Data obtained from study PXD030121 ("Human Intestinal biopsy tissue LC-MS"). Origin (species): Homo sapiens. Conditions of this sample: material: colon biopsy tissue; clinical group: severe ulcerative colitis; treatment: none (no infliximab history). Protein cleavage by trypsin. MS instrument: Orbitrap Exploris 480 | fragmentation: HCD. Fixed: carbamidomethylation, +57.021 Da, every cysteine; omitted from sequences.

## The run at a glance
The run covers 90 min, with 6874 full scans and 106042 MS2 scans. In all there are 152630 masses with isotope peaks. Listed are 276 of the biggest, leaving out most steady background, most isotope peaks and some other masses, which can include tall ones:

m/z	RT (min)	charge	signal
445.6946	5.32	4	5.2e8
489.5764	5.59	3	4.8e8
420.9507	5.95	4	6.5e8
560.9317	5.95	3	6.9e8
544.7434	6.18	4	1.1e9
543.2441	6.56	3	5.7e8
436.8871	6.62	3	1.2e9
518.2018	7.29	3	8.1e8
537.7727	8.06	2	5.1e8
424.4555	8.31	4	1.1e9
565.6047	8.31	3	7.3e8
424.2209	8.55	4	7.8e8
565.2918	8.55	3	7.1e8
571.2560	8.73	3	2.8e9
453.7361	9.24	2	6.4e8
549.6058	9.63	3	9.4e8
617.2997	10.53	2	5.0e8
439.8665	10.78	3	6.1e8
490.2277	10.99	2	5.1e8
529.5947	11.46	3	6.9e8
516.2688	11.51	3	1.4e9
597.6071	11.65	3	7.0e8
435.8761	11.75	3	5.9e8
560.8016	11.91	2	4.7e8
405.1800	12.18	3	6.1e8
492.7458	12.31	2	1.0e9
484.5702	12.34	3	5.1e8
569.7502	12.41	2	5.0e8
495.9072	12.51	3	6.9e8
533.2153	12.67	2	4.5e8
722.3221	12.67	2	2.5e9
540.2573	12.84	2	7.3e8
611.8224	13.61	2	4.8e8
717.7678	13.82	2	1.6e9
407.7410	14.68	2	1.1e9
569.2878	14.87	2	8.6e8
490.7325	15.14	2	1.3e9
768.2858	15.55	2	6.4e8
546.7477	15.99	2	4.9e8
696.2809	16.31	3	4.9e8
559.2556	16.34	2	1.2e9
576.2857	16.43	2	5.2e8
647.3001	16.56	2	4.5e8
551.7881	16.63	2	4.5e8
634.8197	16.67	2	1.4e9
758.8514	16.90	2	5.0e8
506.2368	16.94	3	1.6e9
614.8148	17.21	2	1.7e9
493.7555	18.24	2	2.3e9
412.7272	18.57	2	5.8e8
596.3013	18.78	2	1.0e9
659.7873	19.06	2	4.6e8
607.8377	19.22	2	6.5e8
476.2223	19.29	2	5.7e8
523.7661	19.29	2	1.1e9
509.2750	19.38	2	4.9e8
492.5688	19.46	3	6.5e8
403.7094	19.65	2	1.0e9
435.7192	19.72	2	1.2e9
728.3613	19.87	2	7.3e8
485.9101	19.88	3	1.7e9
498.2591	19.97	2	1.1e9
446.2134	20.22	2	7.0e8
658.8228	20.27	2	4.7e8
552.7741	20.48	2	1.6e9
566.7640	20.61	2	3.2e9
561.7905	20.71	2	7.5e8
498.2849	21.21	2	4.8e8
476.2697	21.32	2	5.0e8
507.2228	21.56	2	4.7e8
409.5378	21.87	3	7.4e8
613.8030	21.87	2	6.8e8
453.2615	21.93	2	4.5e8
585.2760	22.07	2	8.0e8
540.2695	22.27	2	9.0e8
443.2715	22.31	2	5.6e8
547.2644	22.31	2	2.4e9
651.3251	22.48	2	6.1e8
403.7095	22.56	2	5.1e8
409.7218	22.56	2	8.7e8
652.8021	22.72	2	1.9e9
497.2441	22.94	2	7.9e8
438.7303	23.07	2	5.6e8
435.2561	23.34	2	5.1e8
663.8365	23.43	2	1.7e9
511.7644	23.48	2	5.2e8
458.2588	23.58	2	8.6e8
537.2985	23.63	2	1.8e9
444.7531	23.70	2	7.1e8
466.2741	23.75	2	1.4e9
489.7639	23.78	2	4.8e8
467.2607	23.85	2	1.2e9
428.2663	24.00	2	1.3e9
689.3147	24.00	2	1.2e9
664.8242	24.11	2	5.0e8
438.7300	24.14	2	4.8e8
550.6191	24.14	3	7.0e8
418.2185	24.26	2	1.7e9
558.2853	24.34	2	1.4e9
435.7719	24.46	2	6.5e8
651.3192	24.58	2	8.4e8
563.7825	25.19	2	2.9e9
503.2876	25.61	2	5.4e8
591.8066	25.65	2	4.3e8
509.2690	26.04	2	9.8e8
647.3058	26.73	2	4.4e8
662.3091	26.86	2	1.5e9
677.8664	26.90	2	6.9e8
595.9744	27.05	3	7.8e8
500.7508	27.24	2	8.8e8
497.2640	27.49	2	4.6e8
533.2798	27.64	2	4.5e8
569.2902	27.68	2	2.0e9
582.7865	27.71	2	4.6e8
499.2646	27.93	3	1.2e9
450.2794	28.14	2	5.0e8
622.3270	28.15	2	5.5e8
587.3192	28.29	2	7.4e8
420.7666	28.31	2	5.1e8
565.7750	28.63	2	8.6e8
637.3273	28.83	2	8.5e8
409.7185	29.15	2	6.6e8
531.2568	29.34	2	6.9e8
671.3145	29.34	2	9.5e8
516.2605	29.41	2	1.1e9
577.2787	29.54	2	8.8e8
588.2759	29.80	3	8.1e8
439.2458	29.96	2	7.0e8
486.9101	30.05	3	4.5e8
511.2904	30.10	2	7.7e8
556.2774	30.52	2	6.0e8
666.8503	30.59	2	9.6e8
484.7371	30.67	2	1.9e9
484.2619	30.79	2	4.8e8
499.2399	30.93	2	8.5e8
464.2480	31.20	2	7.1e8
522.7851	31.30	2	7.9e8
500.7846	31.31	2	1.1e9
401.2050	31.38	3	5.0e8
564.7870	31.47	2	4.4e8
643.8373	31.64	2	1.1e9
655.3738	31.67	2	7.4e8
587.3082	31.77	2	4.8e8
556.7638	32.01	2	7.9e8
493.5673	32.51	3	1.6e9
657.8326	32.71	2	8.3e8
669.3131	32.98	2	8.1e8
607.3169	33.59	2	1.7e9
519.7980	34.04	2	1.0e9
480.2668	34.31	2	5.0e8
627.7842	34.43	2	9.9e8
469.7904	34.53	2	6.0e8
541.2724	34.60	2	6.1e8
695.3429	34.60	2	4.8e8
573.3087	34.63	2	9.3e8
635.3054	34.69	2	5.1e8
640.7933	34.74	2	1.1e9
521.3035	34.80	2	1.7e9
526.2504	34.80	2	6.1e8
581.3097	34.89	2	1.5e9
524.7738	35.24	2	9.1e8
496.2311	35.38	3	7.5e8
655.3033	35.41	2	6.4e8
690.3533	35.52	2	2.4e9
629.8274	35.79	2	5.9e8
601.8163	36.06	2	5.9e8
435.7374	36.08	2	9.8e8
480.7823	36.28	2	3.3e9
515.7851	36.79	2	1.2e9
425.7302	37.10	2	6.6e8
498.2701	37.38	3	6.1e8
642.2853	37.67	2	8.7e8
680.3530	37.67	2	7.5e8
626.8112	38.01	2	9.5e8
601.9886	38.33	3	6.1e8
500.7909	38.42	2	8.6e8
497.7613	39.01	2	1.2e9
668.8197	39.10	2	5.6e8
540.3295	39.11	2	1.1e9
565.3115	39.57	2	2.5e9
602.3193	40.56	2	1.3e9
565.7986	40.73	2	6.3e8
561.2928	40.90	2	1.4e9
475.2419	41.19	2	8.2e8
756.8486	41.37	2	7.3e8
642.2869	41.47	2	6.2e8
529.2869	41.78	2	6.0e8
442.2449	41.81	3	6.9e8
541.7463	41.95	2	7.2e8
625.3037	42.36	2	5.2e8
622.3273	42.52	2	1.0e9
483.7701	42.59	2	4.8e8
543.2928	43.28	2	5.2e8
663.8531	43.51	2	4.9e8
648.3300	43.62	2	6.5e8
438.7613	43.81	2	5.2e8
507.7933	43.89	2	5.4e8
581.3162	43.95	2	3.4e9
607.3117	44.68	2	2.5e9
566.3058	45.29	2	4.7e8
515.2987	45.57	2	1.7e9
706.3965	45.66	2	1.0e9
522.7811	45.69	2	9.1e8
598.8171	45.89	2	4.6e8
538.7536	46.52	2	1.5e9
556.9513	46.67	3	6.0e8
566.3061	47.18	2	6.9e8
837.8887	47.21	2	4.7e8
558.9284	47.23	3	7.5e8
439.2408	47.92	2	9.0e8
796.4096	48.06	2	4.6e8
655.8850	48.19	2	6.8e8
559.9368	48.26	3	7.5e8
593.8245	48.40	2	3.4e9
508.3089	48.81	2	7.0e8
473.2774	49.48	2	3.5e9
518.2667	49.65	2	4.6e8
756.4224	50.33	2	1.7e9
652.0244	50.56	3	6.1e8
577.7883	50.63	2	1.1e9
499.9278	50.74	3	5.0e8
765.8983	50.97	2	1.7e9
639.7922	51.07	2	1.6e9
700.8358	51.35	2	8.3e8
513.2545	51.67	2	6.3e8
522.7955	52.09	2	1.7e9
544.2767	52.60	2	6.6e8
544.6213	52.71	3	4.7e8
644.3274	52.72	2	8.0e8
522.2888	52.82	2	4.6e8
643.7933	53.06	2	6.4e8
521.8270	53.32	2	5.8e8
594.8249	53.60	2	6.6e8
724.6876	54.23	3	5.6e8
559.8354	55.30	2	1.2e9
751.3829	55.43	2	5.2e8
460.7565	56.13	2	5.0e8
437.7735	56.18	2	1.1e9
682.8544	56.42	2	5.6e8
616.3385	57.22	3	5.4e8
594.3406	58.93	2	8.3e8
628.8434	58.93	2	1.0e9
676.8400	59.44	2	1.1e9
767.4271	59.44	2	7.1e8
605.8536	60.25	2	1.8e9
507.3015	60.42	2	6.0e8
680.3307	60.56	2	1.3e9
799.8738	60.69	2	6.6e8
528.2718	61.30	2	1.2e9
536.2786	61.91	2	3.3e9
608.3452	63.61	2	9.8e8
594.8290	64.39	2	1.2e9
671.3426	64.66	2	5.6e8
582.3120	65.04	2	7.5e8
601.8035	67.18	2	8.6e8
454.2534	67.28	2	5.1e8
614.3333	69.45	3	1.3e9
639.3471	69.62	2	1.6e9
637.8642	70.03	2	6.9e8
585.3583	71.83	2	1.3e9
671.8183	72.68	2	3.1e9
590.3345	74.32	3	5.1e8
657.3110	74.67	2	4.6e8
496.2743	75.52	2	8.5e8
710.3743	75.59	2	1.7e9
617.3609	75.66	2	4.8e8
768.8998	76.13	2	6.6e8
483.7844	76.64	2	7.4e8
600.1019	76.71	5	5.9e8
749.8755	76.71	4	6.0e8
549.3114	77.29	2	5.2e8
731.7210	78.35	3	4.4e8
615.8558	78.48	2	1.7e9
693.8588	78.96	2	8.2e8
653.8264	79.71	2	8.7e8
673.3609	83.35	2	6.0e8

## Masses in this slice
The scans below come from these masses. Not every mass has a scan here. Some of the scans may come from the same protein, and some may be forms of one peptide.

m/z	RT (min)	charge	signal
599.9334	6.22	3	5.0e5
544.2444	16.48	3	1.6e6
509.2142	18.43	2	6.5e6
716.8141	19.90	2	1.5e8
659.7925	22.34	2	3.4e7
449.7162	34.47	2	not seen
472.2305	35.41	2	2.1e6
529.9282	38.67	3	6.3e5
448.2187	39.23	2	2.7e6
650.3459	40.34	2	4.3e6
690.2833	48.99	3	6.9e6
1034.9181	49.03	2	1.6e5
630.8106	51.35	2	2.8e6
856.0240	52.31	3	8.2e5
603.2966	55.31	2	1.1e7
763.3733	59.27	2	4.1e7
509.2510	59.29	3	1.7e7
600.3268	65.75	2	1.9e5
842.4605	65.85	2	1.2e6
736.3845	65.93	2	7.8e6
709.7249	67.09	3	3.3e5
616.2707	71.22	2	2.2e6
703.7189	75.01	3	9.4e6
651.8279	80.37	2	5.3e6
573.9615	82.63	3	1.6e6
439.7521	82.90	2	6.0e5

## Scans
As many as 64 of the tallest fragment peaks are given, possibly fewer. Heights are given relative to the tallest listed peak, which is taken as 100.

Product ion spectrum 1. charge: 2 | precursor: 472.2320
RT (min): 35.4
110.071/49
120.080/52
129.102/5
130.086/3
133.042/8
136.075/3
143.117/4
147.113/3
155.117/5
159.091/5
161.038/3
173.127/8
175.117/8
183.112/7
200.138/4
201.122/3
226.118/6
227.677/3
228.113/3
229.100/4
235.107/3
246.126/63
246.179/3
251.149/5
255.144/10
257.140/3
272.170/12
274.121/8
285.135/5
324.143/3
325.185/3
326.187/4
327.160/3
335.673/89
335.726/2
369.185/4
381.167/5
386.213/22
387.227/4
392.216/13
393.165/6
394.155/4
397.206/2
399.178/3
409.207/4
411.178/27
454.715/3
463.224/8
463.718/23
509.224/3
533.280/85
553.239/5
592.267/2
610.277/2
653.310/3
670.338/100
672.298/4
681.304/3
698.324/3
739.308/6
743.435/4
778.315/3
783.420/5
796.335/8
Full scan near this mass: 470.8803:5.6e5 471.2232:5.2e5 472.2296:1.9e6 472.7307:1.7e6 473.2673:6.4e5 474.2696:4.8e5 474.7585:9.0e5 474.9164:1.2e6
Fragment matches:
175.12: y1+
272.17: y2+
386.21: y3+
533.28: y4+
670.34: y5+
335.67: y5++
783.42: y6+
392.22: y6++
274.12: b2+
411.18: b3+
255.14: y2-NH3+
369.19: y3-NH3+
653.31: y5-NH3+
327.16: y5-NH3++
393.17: b3-H2O+
133.04: a1+
246.13: a2+
463.22: parent-H2O++
463.72: parent-NH3++
251.15: int. LH
257.14: int. HF-CO
285.14: int. HF
399.18: int. HFN
110.07: Imm-H
120.08: Imm-F
Best match: CLHFNPR
Confidence: near certain

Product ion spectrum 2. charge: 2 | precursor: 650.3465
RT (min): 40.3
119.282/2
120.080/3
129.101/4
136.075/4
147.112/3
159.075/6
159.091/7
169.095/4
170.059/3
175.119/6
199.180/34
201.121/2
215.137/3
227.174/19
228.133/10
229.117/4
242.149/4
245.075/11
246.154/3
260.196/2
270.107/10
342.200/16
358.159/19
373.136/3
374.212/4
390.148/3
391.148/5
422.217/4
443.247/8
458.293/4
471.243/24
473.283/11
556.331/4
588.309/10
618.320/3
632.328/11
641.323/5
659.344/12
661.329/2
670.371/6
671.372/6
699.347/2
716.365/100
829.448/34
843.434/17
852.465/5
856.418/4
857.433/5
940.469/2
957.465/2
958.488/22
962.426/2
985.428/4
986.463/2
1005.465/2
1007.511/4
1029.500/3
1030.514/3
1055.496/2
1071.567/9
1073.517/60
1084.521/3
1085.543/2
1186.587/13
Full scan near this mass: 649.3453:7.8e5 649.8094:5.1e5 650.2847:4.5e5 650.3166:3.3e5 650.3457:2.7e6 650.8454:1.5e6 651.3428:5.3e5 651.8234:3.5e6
Fragment matches:
175.12: y1+
246.15: y2+
374.21: y3+
473.28: y4+
588.31: y5+
659.34: y6+
716.37: y7+
829.45: y8+
958.49: y9+
1073.52: y10+
1186.59: y11+
227.17: b2+
342.20: b3+
471.24: b4+
699.35: y7-NH3+
940.47: y9-H2O+
1055.50: y10-H2O+
199.18: a2+
443.25: a4+
201.12: int. LD-CO
228.13: int. VQ
229.12: int. LD
242.15: int. IGA
245.08: int. DE
358.16: int. LDE
Best match: ILDEIGADVQAR
Confidence: near certain

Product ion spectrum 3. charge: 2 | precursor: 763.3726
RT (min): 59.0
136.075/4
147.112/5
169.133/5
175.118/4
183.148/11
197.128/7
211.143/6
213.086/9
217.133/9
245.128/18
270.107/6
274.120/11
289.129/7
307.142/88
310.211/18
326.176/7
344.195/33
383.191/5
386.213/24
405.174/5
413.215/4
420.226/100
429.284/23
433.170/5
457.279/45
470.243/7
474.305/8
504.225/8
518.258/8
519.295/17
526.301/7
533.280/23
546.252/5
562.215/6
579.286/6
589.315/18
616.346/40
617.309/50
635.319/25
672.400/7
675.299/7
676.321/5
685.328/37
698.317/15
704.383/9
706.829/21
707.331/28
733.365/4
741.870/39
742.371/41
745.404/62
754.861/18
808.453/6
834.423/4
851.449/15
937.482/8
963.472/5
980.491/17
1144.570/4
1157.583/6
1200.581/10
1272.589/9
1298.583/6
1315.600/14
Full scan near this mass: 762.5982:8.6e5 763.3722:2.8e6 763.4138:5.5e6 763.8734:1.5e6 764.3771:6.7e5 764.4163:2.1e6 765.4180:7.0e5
Fragment matches:
175.12: y1+
386.21: y3+
533.28: y4+
704.38: y5+
851.45: y6+
980.49: y7+
1200.58: y9+
1315.60: y10+
706.83: y11++
211.14: b2+
383.19: b4+
546.25: b5+
675.30: b6+
676.32: b11++
834.42: y6-NH3+
963.47: y7-NH3+
1298.58: y10-NH3+
698.32: y11-NH3++
183.15: a2+
518.26: a5+
754.86: parent-NH3++
270.11: int. PDG
433.17: int. PDGY
562.22: int. PDGYE
136.08: Imm-Y
707.33: y11++ isotope
Best match: LPDGYEFK(+43.01)FPNR
Confidence: very likely

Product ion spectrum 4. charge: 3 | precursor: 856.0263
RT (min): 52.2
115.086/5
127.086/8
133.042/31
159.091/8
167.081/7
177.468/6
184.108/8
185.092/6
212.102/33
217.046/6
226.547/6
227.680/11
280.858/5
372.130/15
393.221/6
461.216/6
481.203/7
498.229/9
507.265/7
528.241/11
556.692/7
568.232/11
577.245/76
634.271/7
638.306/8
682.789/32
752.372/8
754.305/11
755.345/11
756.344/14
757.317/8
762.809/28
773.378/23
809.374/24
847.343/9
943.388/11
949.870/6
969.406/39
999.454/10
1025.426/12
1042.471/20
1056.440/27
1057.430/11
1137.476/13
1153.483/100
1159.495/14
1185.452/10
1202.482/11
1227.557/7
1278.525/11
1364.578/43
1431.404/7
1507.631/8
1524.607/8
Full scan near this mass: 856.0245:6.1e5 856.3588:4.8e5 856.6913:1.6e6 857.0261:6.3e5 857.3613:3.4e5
Fragment matches:
393.22: y3+
507.27: y4+
638.31: y5+
809.37: y7+
969.41: y8+
1056.44: y9+
1153.48: y10+
577.25: y10++
634.27: y11++
1364.58: y12+
682.79: y12++
1524.61: y13+
762.81: y13++
498.23: b5+
757.32: b8+
943.39: b9+
1042.47: b10+
1202.48: b11+
754.31: y13-NH3++
481.20: b5-NH3+
568.23: b6-NH3+
1025.43: b10-NH3+
1185.45: b11-NH3+
167.08: int. PS-H2O
184.11: int. PN-CO
185.09: int. PS
212.10: int. PN
372.13: int. CPN
528.24: int. PK(+43.01)SGD
133.04: Imm-C(cam)
159.09: Imm-W
Best match: GGDPK(+43.01)SGDWVCPNPSCGNMNFAR
Confidence: likely
Lower-ranked matches: (+43.01)-GGDPKSGDWVCPNPSCGNMNFAR [long shot]

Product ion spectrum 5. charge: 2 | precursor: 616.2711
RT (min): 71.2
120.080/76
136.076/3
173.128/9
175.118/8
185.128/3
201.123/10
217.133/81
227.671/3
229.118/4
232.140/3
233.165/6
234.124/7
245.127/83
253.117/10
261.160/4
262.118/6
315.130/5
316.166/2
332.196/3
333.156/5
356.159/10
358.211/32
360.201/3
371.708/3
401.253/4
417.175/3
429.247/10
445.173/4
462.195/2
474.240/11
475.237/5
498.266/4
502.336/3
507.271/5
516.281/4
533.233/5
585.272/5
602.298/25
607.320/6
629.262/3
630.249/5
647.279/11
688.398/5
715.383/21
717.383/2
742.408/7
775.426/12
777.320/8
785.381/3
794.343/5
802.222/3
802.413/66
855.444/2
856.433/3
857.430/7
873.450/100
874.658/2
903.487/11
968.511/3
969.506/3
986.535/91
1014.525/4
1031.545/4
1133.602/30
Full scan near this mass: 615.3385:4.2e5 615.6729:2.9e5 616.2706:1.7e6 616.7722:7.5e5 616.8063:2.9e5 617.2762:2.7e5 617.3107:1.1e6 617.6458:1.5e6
Fragment matches:
253.12: y2+
585.27: y5+
315.13: b3+
462.20: b4+
533.23: b5+
647.28: b6+
794.34: b7+
445.17: b4-NH3+
629.26: b6-H2O+
630.25: b6-NH3+
777.32: b7-NH3+
120.08: Imm-F
Best match: QDAFANFANFS
Confidence: likely

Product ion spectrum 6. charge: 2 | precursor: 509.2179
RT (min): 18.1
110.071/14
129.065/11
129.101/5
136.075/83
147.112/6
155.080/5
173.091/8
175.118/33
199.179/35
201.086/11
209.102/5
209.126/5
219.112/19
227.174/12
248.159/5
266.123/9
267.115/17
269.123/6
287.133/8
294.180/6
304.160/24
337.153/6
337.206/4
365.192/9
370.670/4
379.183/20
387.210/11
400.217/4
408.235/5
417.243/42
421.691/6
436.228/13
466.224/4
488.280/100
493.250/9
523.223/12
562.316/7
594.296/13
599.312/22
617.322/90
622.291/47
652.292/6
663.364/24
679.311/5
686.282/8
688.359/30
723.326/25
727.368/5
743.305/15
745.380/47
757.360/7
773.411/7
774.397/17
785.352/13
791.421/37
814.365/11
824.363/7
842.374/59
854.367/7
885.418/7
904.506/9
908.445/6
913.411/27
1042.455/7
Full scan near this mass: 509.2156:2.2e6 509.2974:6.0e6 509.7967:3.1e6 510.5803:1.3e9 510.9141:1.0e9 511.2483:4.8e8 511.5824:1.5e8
Fragment matches:
147.11: y1+
294.18: y2+
466.22: y4+
652.29: y6+
723.33: y7+
854.37: y8+
129.10: y1-H2O+
267.12: a2+
136.08: Imm-Y
Best match: YMAADGDFK
Confidence: very likely

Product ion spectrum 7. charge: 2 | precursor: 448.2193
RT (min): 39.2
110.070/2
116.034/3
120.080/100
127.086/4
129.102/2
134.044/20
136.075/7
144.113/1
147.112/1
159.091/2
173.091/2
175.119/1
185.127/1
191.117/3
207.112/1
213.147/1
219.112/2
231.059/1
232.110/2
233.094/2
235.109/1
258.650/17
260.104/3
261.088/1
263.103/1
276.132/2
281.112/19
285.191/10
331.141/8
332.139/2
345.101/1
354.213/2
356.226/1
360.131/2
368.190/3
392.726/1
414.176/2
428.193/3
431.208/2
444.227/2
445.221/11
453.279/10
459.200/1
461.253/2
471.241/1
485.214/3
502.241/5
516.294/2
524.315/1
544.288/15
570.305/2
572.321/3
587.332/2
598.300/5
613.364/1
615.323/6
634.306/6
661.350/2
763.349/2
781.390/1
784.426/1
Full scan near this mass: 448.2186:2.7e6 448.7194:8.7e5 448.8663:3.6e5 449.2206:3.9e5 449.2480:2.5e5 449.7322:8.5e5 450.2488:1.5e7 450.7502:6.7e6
Fragment matches:
134.04: y1+
281.11: y2+
285.19: b2+
445.22: b3+
544.29: b4+
615.32: b5+
116.03: y1-H2O+
263.10: y2-H2O+
428.19: b3-NH3+
598.30: b5-NH3+
516.29: a4+
587.33: a5+
191.12: int. AF-CO
219.11: int. AF
232.11: int. CV-CO
260.10: int. CV
331.14: int. CVA
332.14: int. K(+43.01)C
431.21: int. K(+43.01)CV
502.24: int. K(+43.01)CVA
120.08: Imm-F
Best match: IK(+43.01)CVAFD
Confidence: toss-up
Lower-ranked matches: (+43.01)-IKCVAFD [long shot]

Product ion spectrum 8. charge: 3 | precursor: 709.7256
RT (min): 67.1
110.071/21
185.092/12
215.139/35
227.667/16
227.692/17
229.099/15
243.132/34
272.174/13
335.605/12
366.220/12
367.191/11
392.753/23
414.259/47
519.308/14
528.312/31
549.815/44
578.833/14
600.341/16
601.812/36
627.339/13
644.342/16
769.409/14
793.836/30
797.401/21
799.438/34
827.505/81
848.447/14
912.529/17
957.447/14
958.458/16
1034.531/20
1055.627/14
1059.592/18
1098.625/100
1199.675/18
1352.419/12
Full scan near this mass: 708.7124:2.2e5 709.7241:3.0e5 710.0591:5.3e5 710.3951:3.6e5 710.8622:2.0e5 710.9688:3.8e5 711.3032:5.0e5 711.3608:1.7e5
Fragment matches:
827.51: y7+
414.26: y7++
1098.63: y10+
549.82: y10++
1199.68: y11+
600.34: y11++
243.13: b2+
627.34: b6+
797.40: b8-H2O+
215.14: a2+
185.09: int. SP
Best match: LESPTVSTLTPSSPGK(+43.01)LLTR
Confidence: long shot

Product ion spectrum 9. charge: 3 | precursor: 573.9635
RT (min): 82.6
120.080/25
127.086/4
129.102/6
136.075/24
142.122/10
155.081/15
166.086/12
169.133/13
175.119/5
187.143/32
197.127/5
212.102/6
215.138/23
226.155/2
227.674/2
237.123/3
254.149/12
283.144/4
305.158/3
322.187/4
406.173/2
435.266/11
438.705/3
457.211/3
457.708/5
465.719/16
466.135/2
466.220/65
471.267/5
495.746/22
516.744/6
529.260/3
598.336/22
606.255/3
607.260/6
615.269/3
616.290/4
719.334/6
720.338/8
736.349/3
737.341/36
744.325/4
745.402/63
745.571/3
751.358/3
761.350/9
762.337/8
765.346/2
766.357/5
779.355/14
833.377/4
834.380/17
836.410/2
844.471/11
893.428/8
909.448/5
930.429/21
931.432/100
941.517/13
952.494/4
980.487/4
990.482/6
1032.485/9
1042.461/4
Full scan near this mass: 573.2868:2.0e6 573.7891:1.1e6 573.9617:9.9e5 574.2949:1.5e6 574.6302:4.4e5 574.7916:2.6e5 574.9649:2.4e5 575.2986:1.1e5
Fragment matches:
175.12: y1+
322.19: y2+
435.27: y3+
598.34: y4+
745.40: y5+
844.47: y6+
941.52: y7+
471.27: y7++
529.26: b4+
616.29: b5+
779.36: b6+
438.71: b7++
305.16: y2-NH3+
761.35: b6-H2O+
762.34: b6-NH3+
751.36: a6+
120.08: Imm-F
136.08: Imm-Y
Best match: LDK(+43.01)ESYPVFYLFR
Confidence: toss-up
Lower-ranked matches: (+43.01)-LDKESYPVFYLFR [long shot]

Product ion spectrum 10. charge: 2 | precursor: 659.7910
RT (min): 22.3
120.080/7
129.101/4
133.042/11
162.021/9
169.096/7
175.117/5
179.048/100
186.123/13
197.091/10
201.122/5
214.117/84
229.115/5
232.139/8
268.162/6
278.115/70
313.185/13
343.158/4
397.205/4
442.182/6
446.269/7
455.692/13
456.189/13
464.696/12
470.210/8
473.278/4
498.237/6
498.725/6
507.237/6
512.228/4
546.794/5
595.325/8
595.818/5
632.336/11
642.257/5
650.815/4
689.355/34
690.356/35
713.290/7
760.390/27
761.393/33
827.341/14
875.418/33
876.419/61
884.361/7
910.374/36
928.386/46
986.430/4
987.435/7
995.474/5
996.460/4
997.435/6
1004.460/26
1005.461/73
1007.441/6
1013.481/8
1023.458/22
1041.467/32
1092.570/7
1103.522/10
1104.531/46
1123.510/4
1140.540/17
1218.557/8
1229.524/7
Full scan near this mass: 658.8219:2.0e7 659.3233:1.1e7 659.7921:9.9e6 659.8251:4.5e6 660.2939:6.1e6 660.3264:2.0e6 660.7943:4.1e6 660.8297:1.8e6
Fragment matches:
179.05: y1+
278.12: y2+
986.43: y9+
470.21: b4+
642.26: b6+
713.29: b7+
827.34: b8+
928.39: b9+
464.70: b9++
1041.47: b10+
1140.54: b11+
910.37: b9-H2O+
455.69: b9-H2O++
456.19: b9-NH3++
1023.46: b10-H2O+
512.23: b10-H2O++
1123.51: b11-NH3+
1013.48: a10+
120.08: Imm-F
133.04: Imm-C(cam)
Best match: FNAHGDANTIVC
Confidence: near certain

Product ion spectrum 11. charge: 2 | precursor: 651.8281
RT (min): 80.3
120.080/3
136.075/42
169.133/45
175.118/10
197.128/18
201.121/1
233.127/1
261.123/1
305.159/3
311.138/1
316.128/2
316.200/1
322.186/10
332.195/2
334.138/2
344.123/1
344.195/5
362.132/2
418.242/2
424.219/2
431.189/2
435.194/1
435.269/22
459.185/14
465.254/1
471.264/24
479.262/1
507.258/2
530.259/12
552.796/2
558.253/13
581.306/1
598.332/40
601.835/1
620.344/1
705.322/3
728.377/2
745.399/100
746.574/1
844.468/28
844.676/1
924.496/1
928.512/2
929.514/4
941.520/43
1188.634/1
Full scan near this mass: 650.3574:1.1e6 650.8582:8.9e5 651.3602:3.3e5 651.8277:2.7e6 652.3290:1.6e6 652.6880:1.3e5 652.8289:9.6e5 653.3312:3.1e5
Fragment matches:
175.12: y1+
322.19: y2+
435.27: y3+
598.33: y4+
745.40: y5+
844.47: y6+
941.52: y7+
471.26: y7++
552.80: y8++
362.13: b3+
459.19: b4+
558.25: b5+
705.32: b6+
305.16: y2-NH3+
418.24: y3-NH3+
581.31: y4-NH3+
728.38: y5-NH3+
924.50: y7-NH3+
344.12: b3-H2O+
334.14: a3+
431.19: a4+
530.26: a5+
169.13: int. PV-CO
197.13: int. PV
233.13: int. YP-CO
261.12: int. YP
311.14: int. FY
344.20: int. PVF
424.22: int. FYL
507.26: int. YPVF
620.34: int. PVFYL
120.08: Imm-F
136.08: Imm-Y
Best match: (-18.01)-ESYPVFYLFR
Confidence: likely

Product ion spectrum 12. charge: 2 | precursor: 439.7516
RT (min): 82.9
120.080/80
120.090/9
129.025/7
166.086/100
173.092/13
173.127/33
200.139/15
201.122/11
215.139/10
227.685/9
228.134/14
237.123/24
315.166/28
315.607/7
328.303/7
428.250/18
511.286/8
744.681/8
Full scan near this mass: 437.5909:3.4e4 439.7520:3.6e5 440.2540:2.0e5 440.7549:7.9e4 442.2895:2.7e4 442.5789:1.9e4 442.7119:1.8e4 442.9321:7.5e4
Fragment matches:
166.09: y1+
237.12: y2+
201.12: b2+
315.17: b3+
428.25: b4+
173.13: a2+
173.09: int. TA
200.14: int. LN-CO
215.14: int. LT
228.13: int. LN
120.08: Imm-F
Best match: SLNILTAF
Confidence: near certain

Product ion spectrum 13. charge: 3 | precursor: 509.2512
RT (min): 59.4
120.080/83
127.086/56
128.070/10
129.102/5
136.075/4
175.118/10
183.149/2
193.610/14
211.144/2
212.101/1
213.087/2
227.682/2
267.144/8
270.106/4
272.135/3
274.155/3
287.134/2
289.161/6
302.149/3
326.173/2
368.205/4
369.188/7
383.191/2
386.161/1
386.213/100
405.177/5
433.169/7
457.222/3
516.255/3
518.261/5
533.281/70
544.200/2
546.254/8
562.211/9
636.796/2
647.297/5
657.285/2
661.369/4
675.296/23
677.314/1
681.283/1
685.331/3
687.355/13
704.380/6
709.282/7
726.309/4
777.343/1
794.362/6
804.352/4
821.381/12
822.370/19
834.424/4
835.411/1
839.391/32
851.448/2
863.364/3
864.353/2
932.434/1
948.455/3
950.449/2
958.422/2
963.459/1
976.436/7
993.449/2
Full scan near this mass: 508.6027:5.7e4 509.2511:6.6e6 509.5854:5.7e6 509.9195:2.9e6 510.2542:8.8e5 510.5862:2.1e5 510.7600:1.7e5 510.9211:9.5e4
The same neutral mass as scan 3, at another charge and at about the same time. Shared peaks include scan 3's b4+, b5+, b6+, y1+, y3+, y4+, y5+ and y6+.
Fragment matches:
175.12: y1+
289.16: y2+
386.21: y3+
193.61: y3++
533.28: y4+
267.14: y4++
704.38: y5+
851.45: y6+
211.14: b2+
326.17: b3+
383.19: b4+
546.25: b5+
675.30: b6+
822.37: b7+
272.14: y2-NH3+
368.21: y3-H2O+
369.19: y3-NH3+
516.26: y4-NH3+
687.36: y5-NH3+
834.42: y6-NH3+
963.46: y7-NH3+
657.29: b6-H2O+
804.35: b7-H2O+
976.44: b8-NH3+
183.15: a2+
518.26: a5+
647.30: a6+
212.10: int. PN
213.09: int. PD
270.11: int. PDG
433.17: int. PDGY
562.21: int. PDGYE
709.28: int. PDGYEF
120.08: Imm-F
136.08: Imm-Y
Best match: LPDGYEFK(+43.01)FPNR
Confidence: very likely

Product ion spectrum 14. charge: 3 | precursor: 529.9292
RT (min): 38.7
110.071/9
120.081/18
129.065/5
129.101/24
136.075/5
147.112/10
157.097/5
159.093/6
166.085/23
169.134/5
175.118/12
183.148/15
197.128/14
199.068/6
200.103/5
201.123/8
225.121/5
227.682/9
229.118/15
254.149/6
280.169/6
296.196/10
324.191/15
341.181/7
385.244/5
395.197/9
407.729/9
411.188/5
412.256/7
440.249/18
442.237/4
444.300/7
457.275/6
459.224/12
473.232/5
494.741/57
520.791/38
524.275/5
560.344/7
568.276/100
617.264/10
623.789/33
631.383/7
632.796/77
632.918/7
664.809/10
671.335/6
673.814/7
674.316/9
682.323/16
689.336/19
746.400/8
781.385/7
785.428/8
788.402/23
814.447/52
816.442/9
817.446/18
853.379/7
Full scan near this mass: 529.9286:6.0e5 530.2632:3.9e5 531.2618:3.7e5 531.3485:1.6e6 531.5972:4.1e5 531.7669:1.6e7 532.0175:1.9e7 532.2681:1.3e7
Fragment matches:
175.12: y1+
444.30: y3+
280.17: y4++
395.20: y6++
459.22: y7++
494.74: y8++
568.28: y9++
632.80: y10++
682.32: y11++
225.12: b2+
324.19: b3+
671.34: b6+
623.79: y10-H2O++
673.81: y11-NH3++
781.39: b7-H2O+
197.13: a2+
296.20: a3+
200.10: int. AQ
201.12: int. VE-CO
229.12: int. VE
120.08: Imm-F
674.32: y11-NH3++ isotope
Best match: (-18.01)-ELVEFAQDDDRLR
Confidence: likely

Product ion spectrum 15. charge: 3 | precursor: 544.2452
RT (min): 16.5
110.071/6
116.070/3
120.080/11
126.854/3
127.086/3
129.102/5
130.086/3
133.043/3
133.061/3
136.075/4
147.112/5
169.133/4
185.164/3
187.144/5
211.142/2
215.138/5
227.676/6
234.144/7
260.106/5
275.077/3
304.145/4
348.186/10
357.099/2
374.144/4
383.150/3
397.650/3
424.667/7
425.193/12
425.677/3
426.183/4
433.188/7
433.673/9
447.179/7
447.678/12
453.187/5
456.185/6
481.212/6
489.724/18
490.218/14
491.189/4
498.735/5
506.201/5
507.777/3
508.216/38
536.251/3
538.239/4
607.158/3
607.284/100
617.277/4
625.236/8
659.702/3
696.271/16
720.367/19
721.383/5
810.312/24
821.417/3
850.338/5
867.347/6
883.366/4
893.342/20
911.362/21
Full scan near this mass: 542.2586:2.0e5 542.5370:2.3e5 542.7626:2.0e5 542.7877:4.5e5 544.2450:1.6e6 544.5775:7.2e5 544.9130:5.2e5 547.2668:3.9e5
Fragment matches:
147.11: y1+
234.14: y2+
348.19: y3+
508.22: y4+
607.28: y5+
304.15: y5++
720.37: y6+
821.42: y7+
453.19: b4+
625.24: b6+
696.27: b7+
810.31: b8+
911.36: b9+
456.19: b9++
129.10: y1-H2O+
130.09: y1-NH3+
491.19: y4-NH3+
893.34: b9-H2O+
447.18: b9-H2O++
425.19: a4+
883.37: a9+
538.24: parent-H2O+++
187.14: int. TI-CO
215.14: int. TI
260.11: int. VC
110.07: Imm-H
120.08: Imm-F
133.04: Imm-C(cam)
Best match: FN(-17.03)AHGDANTIVCNSK
Confidence: likely

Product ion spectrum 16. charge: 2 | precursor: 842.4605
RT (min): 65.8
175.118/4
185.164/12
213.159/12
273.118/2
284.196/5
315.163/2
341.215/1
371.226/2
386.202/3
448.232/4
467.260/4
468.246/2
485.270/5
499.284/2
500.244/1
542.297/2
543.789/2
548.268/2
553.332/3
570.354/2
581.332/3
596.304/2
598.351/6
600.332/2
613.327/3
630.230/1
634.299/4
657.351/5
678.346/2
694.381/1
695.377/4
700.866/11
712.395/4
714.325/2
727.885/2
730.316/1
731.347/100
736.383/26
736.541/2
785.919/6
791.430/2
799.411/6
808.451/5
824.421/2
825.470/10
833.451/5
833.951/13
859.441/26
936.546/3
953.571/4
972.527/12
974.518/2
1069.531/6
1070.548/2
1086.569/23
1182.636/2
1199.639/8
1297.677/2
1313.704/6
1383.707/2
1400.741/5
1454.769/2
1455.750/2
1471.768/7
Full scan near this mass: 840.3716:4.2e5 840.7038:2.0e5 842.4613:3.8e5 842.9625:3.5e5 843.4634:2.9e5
Fragment matches:
175.12: y1+
448.23: y3+
634.30: y5+
731.35: y6+
859.44: y7+
972.53: y8+
1086.57: y9+
543.79: y9++
1199.64: y10+
600.33: y10++
1313.70: y11+
657.35: y11++
1400.74: y12+
700.87: y12++
1471.77: y13+
736.38: y13++
785.92: y14++
213.16: b2+
284.20: b3+
371.23: b4+
485.27: b5+
598.35: b6+
712.40: b7+
825.47: b8+
953.57: b9+
714.33: y6-NH3+
1069.53: y9-NH3+
1182.64: y10-NH3+
1383.71: y12-NH3+
467.26: b5-H2O+
468.25: b5-NH3+
581.33: b6-NH3+
694.38: b7-H2O+
695.38: b7-NH3+
808.45: b8-NH3+
936.55: b9-NH3+
185.16: a2+
570.35: a6+
833.45: parent-H2O++
833.95: parent-NH3++
273.12: int. ASN
315.16: int. SNL
341.22: int. LNL
386.20: int. ASNL
Best match: LVASNLNLKPGECLR
Confidence: near certain

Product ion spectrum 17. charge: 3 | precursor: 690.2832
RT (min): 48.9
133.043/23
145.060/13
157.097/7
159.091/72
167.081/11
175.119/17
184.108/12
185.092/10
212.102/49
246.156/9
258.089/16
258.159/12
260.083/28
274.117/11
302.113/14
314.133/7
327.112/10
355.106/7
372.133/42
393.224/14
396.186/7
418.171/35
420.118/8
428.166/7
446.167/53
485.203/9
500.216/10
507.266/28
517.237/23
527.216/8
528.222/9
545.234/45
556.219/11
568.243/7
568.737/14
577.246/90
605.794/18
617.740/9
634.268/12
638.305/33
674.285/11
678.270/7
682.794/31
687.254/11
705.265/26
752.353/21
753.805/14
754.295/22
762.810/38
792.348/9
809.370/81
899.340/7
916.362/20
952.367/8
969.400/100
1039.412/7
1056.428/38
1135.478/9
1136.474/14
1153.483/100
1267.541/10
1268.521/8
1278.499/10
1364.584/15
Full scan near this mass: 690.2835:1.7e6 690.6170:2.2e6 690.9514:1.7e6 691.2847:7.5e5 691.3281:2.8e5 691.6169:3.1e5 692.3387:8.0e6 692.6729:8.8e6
Fragment matches:
175.12: y1+
246.16: y2+
393.22: y3+
507.27: y4+
638.31: y5+
752.35: y6+
809.37: y7+
969.40: y8+
485.20: y8++
1056.43: y9+
1153.48: y10+
577.25: y10++
634.27: y11++
1364.58: y12+
682.79: y12++
762.81: y13++
145.06: b2+
446.17: b4+
545.23: b5+
705.27: b6+
916.36: b8+
792.35: y7-NH3+
952.37: y8-NH3+
1039.41: y9-NH3+
1135.48: y10-H2O+
568.24: y10-H2O++
568.74: y10-NH3++
674.29: y12-NH3++
753.81: y13-H2O++
754.30: y13-NH3++
687.25: b6-H2O+
899.34: b8-NH3+
418.17: a4+
517.24: a5+
157.10: int. PS-CO
167.08: int. PS-H2O
184.11: int. PN-CO
185.09: int. PS
212.10: int. PN
258.09: int. CP
274.12: int. DW-CO
302.11: int. DW
372.13: int. CPN
396.19: int. PNPS
556.22: int. PNPSC
133.04: Imm-C(cam)
159.09: Imm-W
Best match: SGDWVCPNPSCGNMNFAR
Confidence: near certain

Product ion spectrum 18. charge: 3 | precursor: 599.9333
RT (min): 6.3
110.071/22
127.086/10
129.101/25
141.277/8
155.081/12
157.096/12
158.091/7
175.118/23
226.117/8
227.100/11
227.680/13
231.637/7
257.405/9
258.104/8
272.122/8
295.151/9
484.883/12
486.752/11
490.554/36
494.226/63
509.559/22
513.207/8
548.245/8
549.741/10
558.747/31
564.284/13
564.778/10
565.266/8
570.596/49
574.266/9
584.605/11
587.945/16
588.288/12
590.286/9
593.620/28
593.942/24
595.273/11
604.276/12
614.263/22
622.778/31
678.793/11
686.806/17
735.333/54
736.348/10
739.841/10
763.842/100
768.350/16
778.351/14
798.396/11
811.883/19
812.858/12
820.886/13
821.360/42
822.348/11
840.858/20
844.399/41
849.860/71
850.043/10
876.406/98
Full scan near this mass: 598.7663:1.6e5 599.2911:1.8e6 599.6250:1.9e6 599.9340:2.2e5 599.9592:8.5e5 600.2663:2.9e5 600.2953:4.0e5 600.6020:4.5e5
Fragment matches:
175.12: y1+
295.15: y4++
494.23: y8++
558.75: y9++
622.78: y10++
686.81: y11++
735.33: y12++
763.84: y13++
821.36: y14++
849.86: y15++
157.10: b2+
272.12: b3+
158.09: y1-NH3+
549.74: y9-H2O++
614.26: y10-NH3++
840.86: y15-H2O++
129.10: a2+
593.94: parent-H2O+++
127.09: int. GP-CO
155.08: int. GP
226.12: int. PQ
227.10: int. EP
Best match: VGDGPQQEPGEDEERR
Confidence: near certain

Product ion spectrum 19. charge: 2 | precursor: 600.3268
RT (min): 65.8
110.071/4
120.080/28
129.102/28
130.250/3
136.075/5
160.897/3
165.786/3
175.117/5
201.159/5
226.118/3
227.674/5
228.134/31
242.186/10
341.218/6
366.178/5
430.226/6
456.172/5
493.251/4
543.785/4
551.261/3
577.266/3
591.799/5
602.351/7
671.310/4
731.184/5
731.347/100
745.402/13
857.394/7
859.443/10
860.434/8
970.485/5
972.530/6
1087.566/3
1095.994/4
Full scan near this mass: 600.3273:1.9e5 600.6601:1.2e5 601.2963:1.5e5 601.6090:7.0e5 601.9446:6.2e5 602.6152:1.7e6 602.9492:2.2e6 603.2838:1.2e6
Against scan 16, the neutral mass is about 484.27 Da lighter. Recurring here: scan 16's y1+, y6+, y7+, y8+ and y9++. Shifted by that mass: scan 16's b7+ to 228.13 (b2+ here).
Fragment matches:
175.12: y1+
577.27: y4+
731.35: y6+
366.18: y6++
859.44: y7+
430.23: y7++
972.53: y8+
543.79: y9++
228.13: b2+
341.22: b3+
242.19: int. LK
Best match: LNLKPGECLR
Confidence: near certain

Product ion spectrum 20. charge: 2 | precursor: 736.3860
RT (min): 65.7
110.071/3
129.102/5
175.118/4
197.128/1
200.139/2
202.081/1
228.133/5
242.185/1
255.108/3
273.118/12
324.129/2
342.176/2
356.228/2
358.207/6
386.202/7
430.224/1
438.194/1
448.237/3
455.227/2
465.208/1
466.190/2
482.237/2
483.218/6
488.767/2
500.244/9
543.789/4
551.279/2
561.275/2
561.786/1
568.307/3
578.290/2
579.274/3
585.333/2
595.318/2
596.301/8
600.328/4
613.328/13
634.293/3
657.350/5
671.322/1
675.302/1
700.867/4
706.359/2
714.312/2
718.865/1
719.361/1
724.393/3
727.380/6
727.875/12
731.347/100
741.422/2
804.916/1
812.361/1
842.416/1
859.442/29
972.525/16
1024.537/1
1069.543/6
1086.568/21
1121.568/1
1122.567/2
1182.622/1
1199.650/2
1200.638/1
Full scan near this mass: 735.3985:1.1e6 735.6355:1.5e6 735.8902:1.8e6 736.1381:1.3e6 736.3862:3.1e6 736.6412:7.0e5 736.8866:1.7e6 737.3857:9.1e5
Compared with scan 16, this peptide measures about 212.15 Da lighter. Shared peaks include scan 16's y7+, y8+, y9+, y9++, y10+, y10++, y11++ and y12++. Moved by the same mass: that scan's b5+ to 273.12 (b3+ here), b6+ to 386.20 (b4+ here), b7+ to 500.24 (b5+ here), b8+ to 613.33 (b6+ here), b9+ to 741.42 (b7+ here).
Fragment matches:
175.12: y1+
634.29: y5+
731.35: y6+
859.44: y7+
430.22: y7++
972.53: y8+
1086.57: y9+
543.79: y9++
1199.65: y10+
600.33: y10++
657.35: y11++
700.87: y12++
273.12: b3+
386.20: b4+
500.24: b5+
613.33: b6+
741.42: b7+
1024.54: b10+
842.42: y7-NH3+
1069.54: y9-NH3+
1182.62: y10-NH3+
255.11: b3-H2O+
482.24: b5-H2O+
483.22: b5-NH3+
595.32: b6-H2O+
596.30: b6-NH3+
724.39: b7-NH3+
358.21: a4+
585.33: a6+
727.38: parent-H2O++
727.88: parent-NH3++
200.14: int. NL-CO
202.08: int. SN
228.13: int. NL
242.19: int. LK
342.18: int. NLN
356.23: int. NLK
Best match: ASNLNLKPGECLR
Confidence: near certain

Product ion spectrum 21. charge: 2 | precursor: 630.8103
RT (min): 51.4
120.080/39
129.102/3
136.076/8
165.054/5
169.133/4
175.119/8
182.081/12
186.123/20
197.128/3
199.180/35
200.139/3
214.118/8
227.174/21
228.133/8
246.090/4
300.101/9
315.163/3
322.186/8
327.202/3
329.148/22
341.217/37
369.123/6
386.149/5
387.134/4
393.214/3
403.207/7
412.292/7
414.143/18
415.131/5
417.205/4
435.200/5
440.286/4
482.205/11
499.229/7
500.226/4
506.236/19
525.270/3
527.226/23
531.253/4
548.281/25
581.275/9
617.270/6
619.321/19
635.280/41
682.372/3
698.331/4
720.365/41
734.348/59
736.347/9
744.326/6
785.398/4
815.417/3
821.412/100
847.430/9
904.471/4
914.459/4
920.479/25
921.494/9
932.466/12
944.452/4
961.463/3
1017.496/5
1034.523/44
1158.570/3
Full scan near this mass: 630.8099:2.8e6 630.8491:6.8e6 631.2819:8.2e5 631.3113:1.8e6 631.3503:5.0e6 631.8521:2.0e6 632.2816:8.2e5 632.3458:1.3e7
Fragment matches:
182.08: y1+
329.15: y2+
525.27: y4+
736.35: b6+
417.21: b7++
932.47: b8+
914.46: b8-H2O+
904.47: a8+
120.08: Imm-F
136.08: Imm-Y
Best match: LDKESYPVFY
Confidence: toss-up

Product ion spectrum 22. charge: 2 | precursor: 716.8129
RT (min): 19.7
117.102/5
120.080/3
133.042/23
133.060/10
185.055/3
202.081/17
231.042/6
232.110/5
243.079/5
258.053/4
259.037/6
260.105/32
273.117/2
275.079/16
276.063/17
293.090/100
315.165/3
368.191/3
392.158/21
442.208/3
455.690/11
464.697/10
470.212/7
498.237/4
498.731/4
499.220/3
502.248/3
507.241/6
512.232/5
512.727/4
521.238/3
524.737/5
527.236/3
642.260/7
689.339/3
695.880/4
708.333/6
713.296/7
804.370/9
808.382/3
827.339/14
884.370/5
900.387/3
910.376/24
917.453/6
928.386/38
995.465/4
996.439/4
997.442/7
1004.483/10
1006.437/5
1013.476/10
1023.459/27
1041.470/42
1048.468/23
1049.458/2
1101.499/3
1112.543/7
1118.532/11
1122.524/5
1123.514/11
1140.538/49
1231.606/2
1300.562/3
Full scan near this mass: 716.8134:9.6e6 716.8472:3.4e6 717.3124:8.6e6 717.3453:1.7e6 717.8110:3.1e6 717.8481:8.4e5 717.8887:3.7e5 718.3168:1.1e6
Against scan 10, the neutral mass is about 114.04 Da heavier. Shared peaks include that scan's b4+, b6+, b7+, b8+, b9+, b9++, b10+ and b11+. Moved by the same mass: scan 10's y1+ to 293.09 (y2+ here), y2+ to 392.16 (y3+ here).
Fragment matches:
133.06: y1+
293.09: y2+
392.16: y3+
470.21: b4+
527.24: b5+
642.26: b6+
713.30: b7+
827.34: b8+
928.39: b9+
464.70: b9++
1041.47: b10+
521.24: b10++
1140.54: b11+
1300.56: b12+
275.08: y2-H2O+
276.06: y2-NH3+
910.38: b9-H2O+
455.69: b9-H2O++
1023.46: b10-H2O+
512.23: b10-H2O++
512.73: b10-NH3++
1122.52: b11-H2O+
1123.51: b11-NH3+
900.39: a9+
1013.48: a10+
1112.54: a11+
232.11: int. VC-CO
260.11: int. VC
120.08: Imm-F
133.04: Imm-C(cam)
Best match: FNAHGDANTIVCN
Confidence: near certain

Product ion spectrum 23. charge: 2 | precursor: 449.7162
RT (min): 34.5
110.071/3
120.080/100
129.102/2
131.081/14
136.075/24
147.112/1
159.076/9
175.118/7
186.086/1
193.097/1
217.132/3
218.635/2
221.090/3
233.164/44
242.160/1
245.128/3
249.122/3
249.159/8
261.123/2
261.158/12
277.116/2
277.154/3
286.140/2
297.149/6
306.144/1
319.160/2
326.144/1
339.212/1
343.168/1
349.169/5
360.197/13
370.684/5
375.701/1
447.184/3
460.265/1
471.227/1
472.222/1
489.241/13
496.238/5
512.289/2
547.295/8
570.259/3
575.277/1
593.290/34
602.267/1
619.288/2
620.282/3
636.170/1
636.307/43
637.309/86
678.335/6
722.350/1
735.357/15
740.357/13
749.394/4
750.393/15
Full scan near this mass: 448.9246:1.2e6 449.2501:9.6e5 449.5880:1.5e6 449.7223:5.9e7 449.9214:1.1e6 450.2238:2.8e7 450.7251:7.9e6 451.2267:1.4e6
Fragment matches:
147.11: y1+
349.17: y3+
496.24: y4+
593.29: y5+
297.15: y5++
740.36: y6+
370.68: y6++
159.08: b2+
306.14: b3+
129.10: y1-H2O+
575.28: y5-H2O+
722.35: y6-H2O+
619.29: b6-H2O+
131.08: a2+
217.13: int. FP-CO
245.13: int. FP
447.18: int. PFSD
120.08: Imm-F
Best match: SAFPFSDK
Confidence: near certain
Probably co-isolated: FLFEGQR, charge 2, m/z 448.73; its peaks: y1+ 175.12, b2+ 261.16, y3+ 360.20, y4+ 489.24, y5+ 636.31, y6+ 749.39

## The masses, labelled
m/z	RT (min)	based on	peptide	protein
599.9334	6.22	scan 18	VGDGPQQEPGEDEERR	CLIC6
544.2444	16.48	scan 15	FN(-17.03)AHGDANTIVCNSK (uncertain)	LGALS1, if the peptide is right
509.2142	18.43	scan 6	YMAADGDFK	LGALS1
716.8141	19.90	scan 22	FNAHGDANTIVCN	LGALS1
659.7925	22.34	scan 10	FNAHGDANTIVC	LGALS1
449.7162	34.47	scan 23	SAFPFSDK	CLINT1
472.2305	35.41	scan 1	CLHFNPR	LGALS1
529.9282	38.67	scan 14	(-18.01)-ELVEFAQDDDRLR (uncertain)	CLINT1, if the peptide is right
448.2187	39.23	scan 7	IK(+43.01)CVAFD (site uncertain)	LGALS1
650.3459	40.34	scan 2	ILDEIGADVQAR	PYCR2
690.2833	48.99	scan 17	SGDWVCPNPSCGNMNFAR	TAF15
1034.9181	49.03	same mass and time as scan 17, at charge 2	SGDWVCPNPSCGNMNFAR	TAF15
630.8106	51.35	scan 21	LDKESYPVFY (uncertain)	ERP29, if the peptide is right
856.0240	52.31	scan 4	GGDPK(+43.01)SGDWVCPNPSCGNMNFAR (site uncertain)	TAF15
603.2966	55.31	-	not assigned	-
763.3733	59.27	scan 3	LPDGYEFK(+43.01)FPNR	LGALS1
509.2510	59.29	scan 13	LPDGYEFK(+43.01)FPNR	LGALS1
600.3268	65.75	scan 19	LNLKPGECLR	LGALS1
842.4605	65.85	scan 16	LVASNLNLKPGECLR	LGALS1
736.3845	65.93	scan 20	ASNLNLKPGECLR	LGALS1
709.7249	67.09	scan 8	LESPTVSTLTPSSPGK(+43.01)LLTR (only a guess)	PYCR2, if the peptide is right
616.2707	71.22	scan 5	QDAFANFANFS (uncertain)	CLINT1, if the peptide is right
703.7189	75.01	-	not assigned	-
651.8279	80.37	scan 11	(-18.01)-ESYPVFYLFR (uncertain)	ERP29, if the peptide is right
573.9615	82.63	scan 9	LDK(+43.01)ESYPVFYLFR (site uncertain)	ERP29
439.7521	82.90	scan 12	SLNILTAF	ERP29

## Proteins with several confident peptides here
- Scans 1, 3, 6, 7, 10, 13, 16, 19, 20 and 22: 9 peptides of Galectin-1 (LGALS1, P09382). These scans cover residues 5-19, 43-62, 101-112 and 120-135 of its 135 residues. Scan 15 may belong here too.
- Scans 4 and 17: 2 peptides of TATA-binding protein-associated factor 2N (TAF15, Q92804). These scans cover residues 350-372 of its 592 residues.
- Scans 9 and 12: 2 peptides of Endoplasmic reticulum resident protein 29 (ERP29, P30040). These scans cover residues 110-122 and 244-251 of its 261 residues. Scans 11 and 21 may belong here too.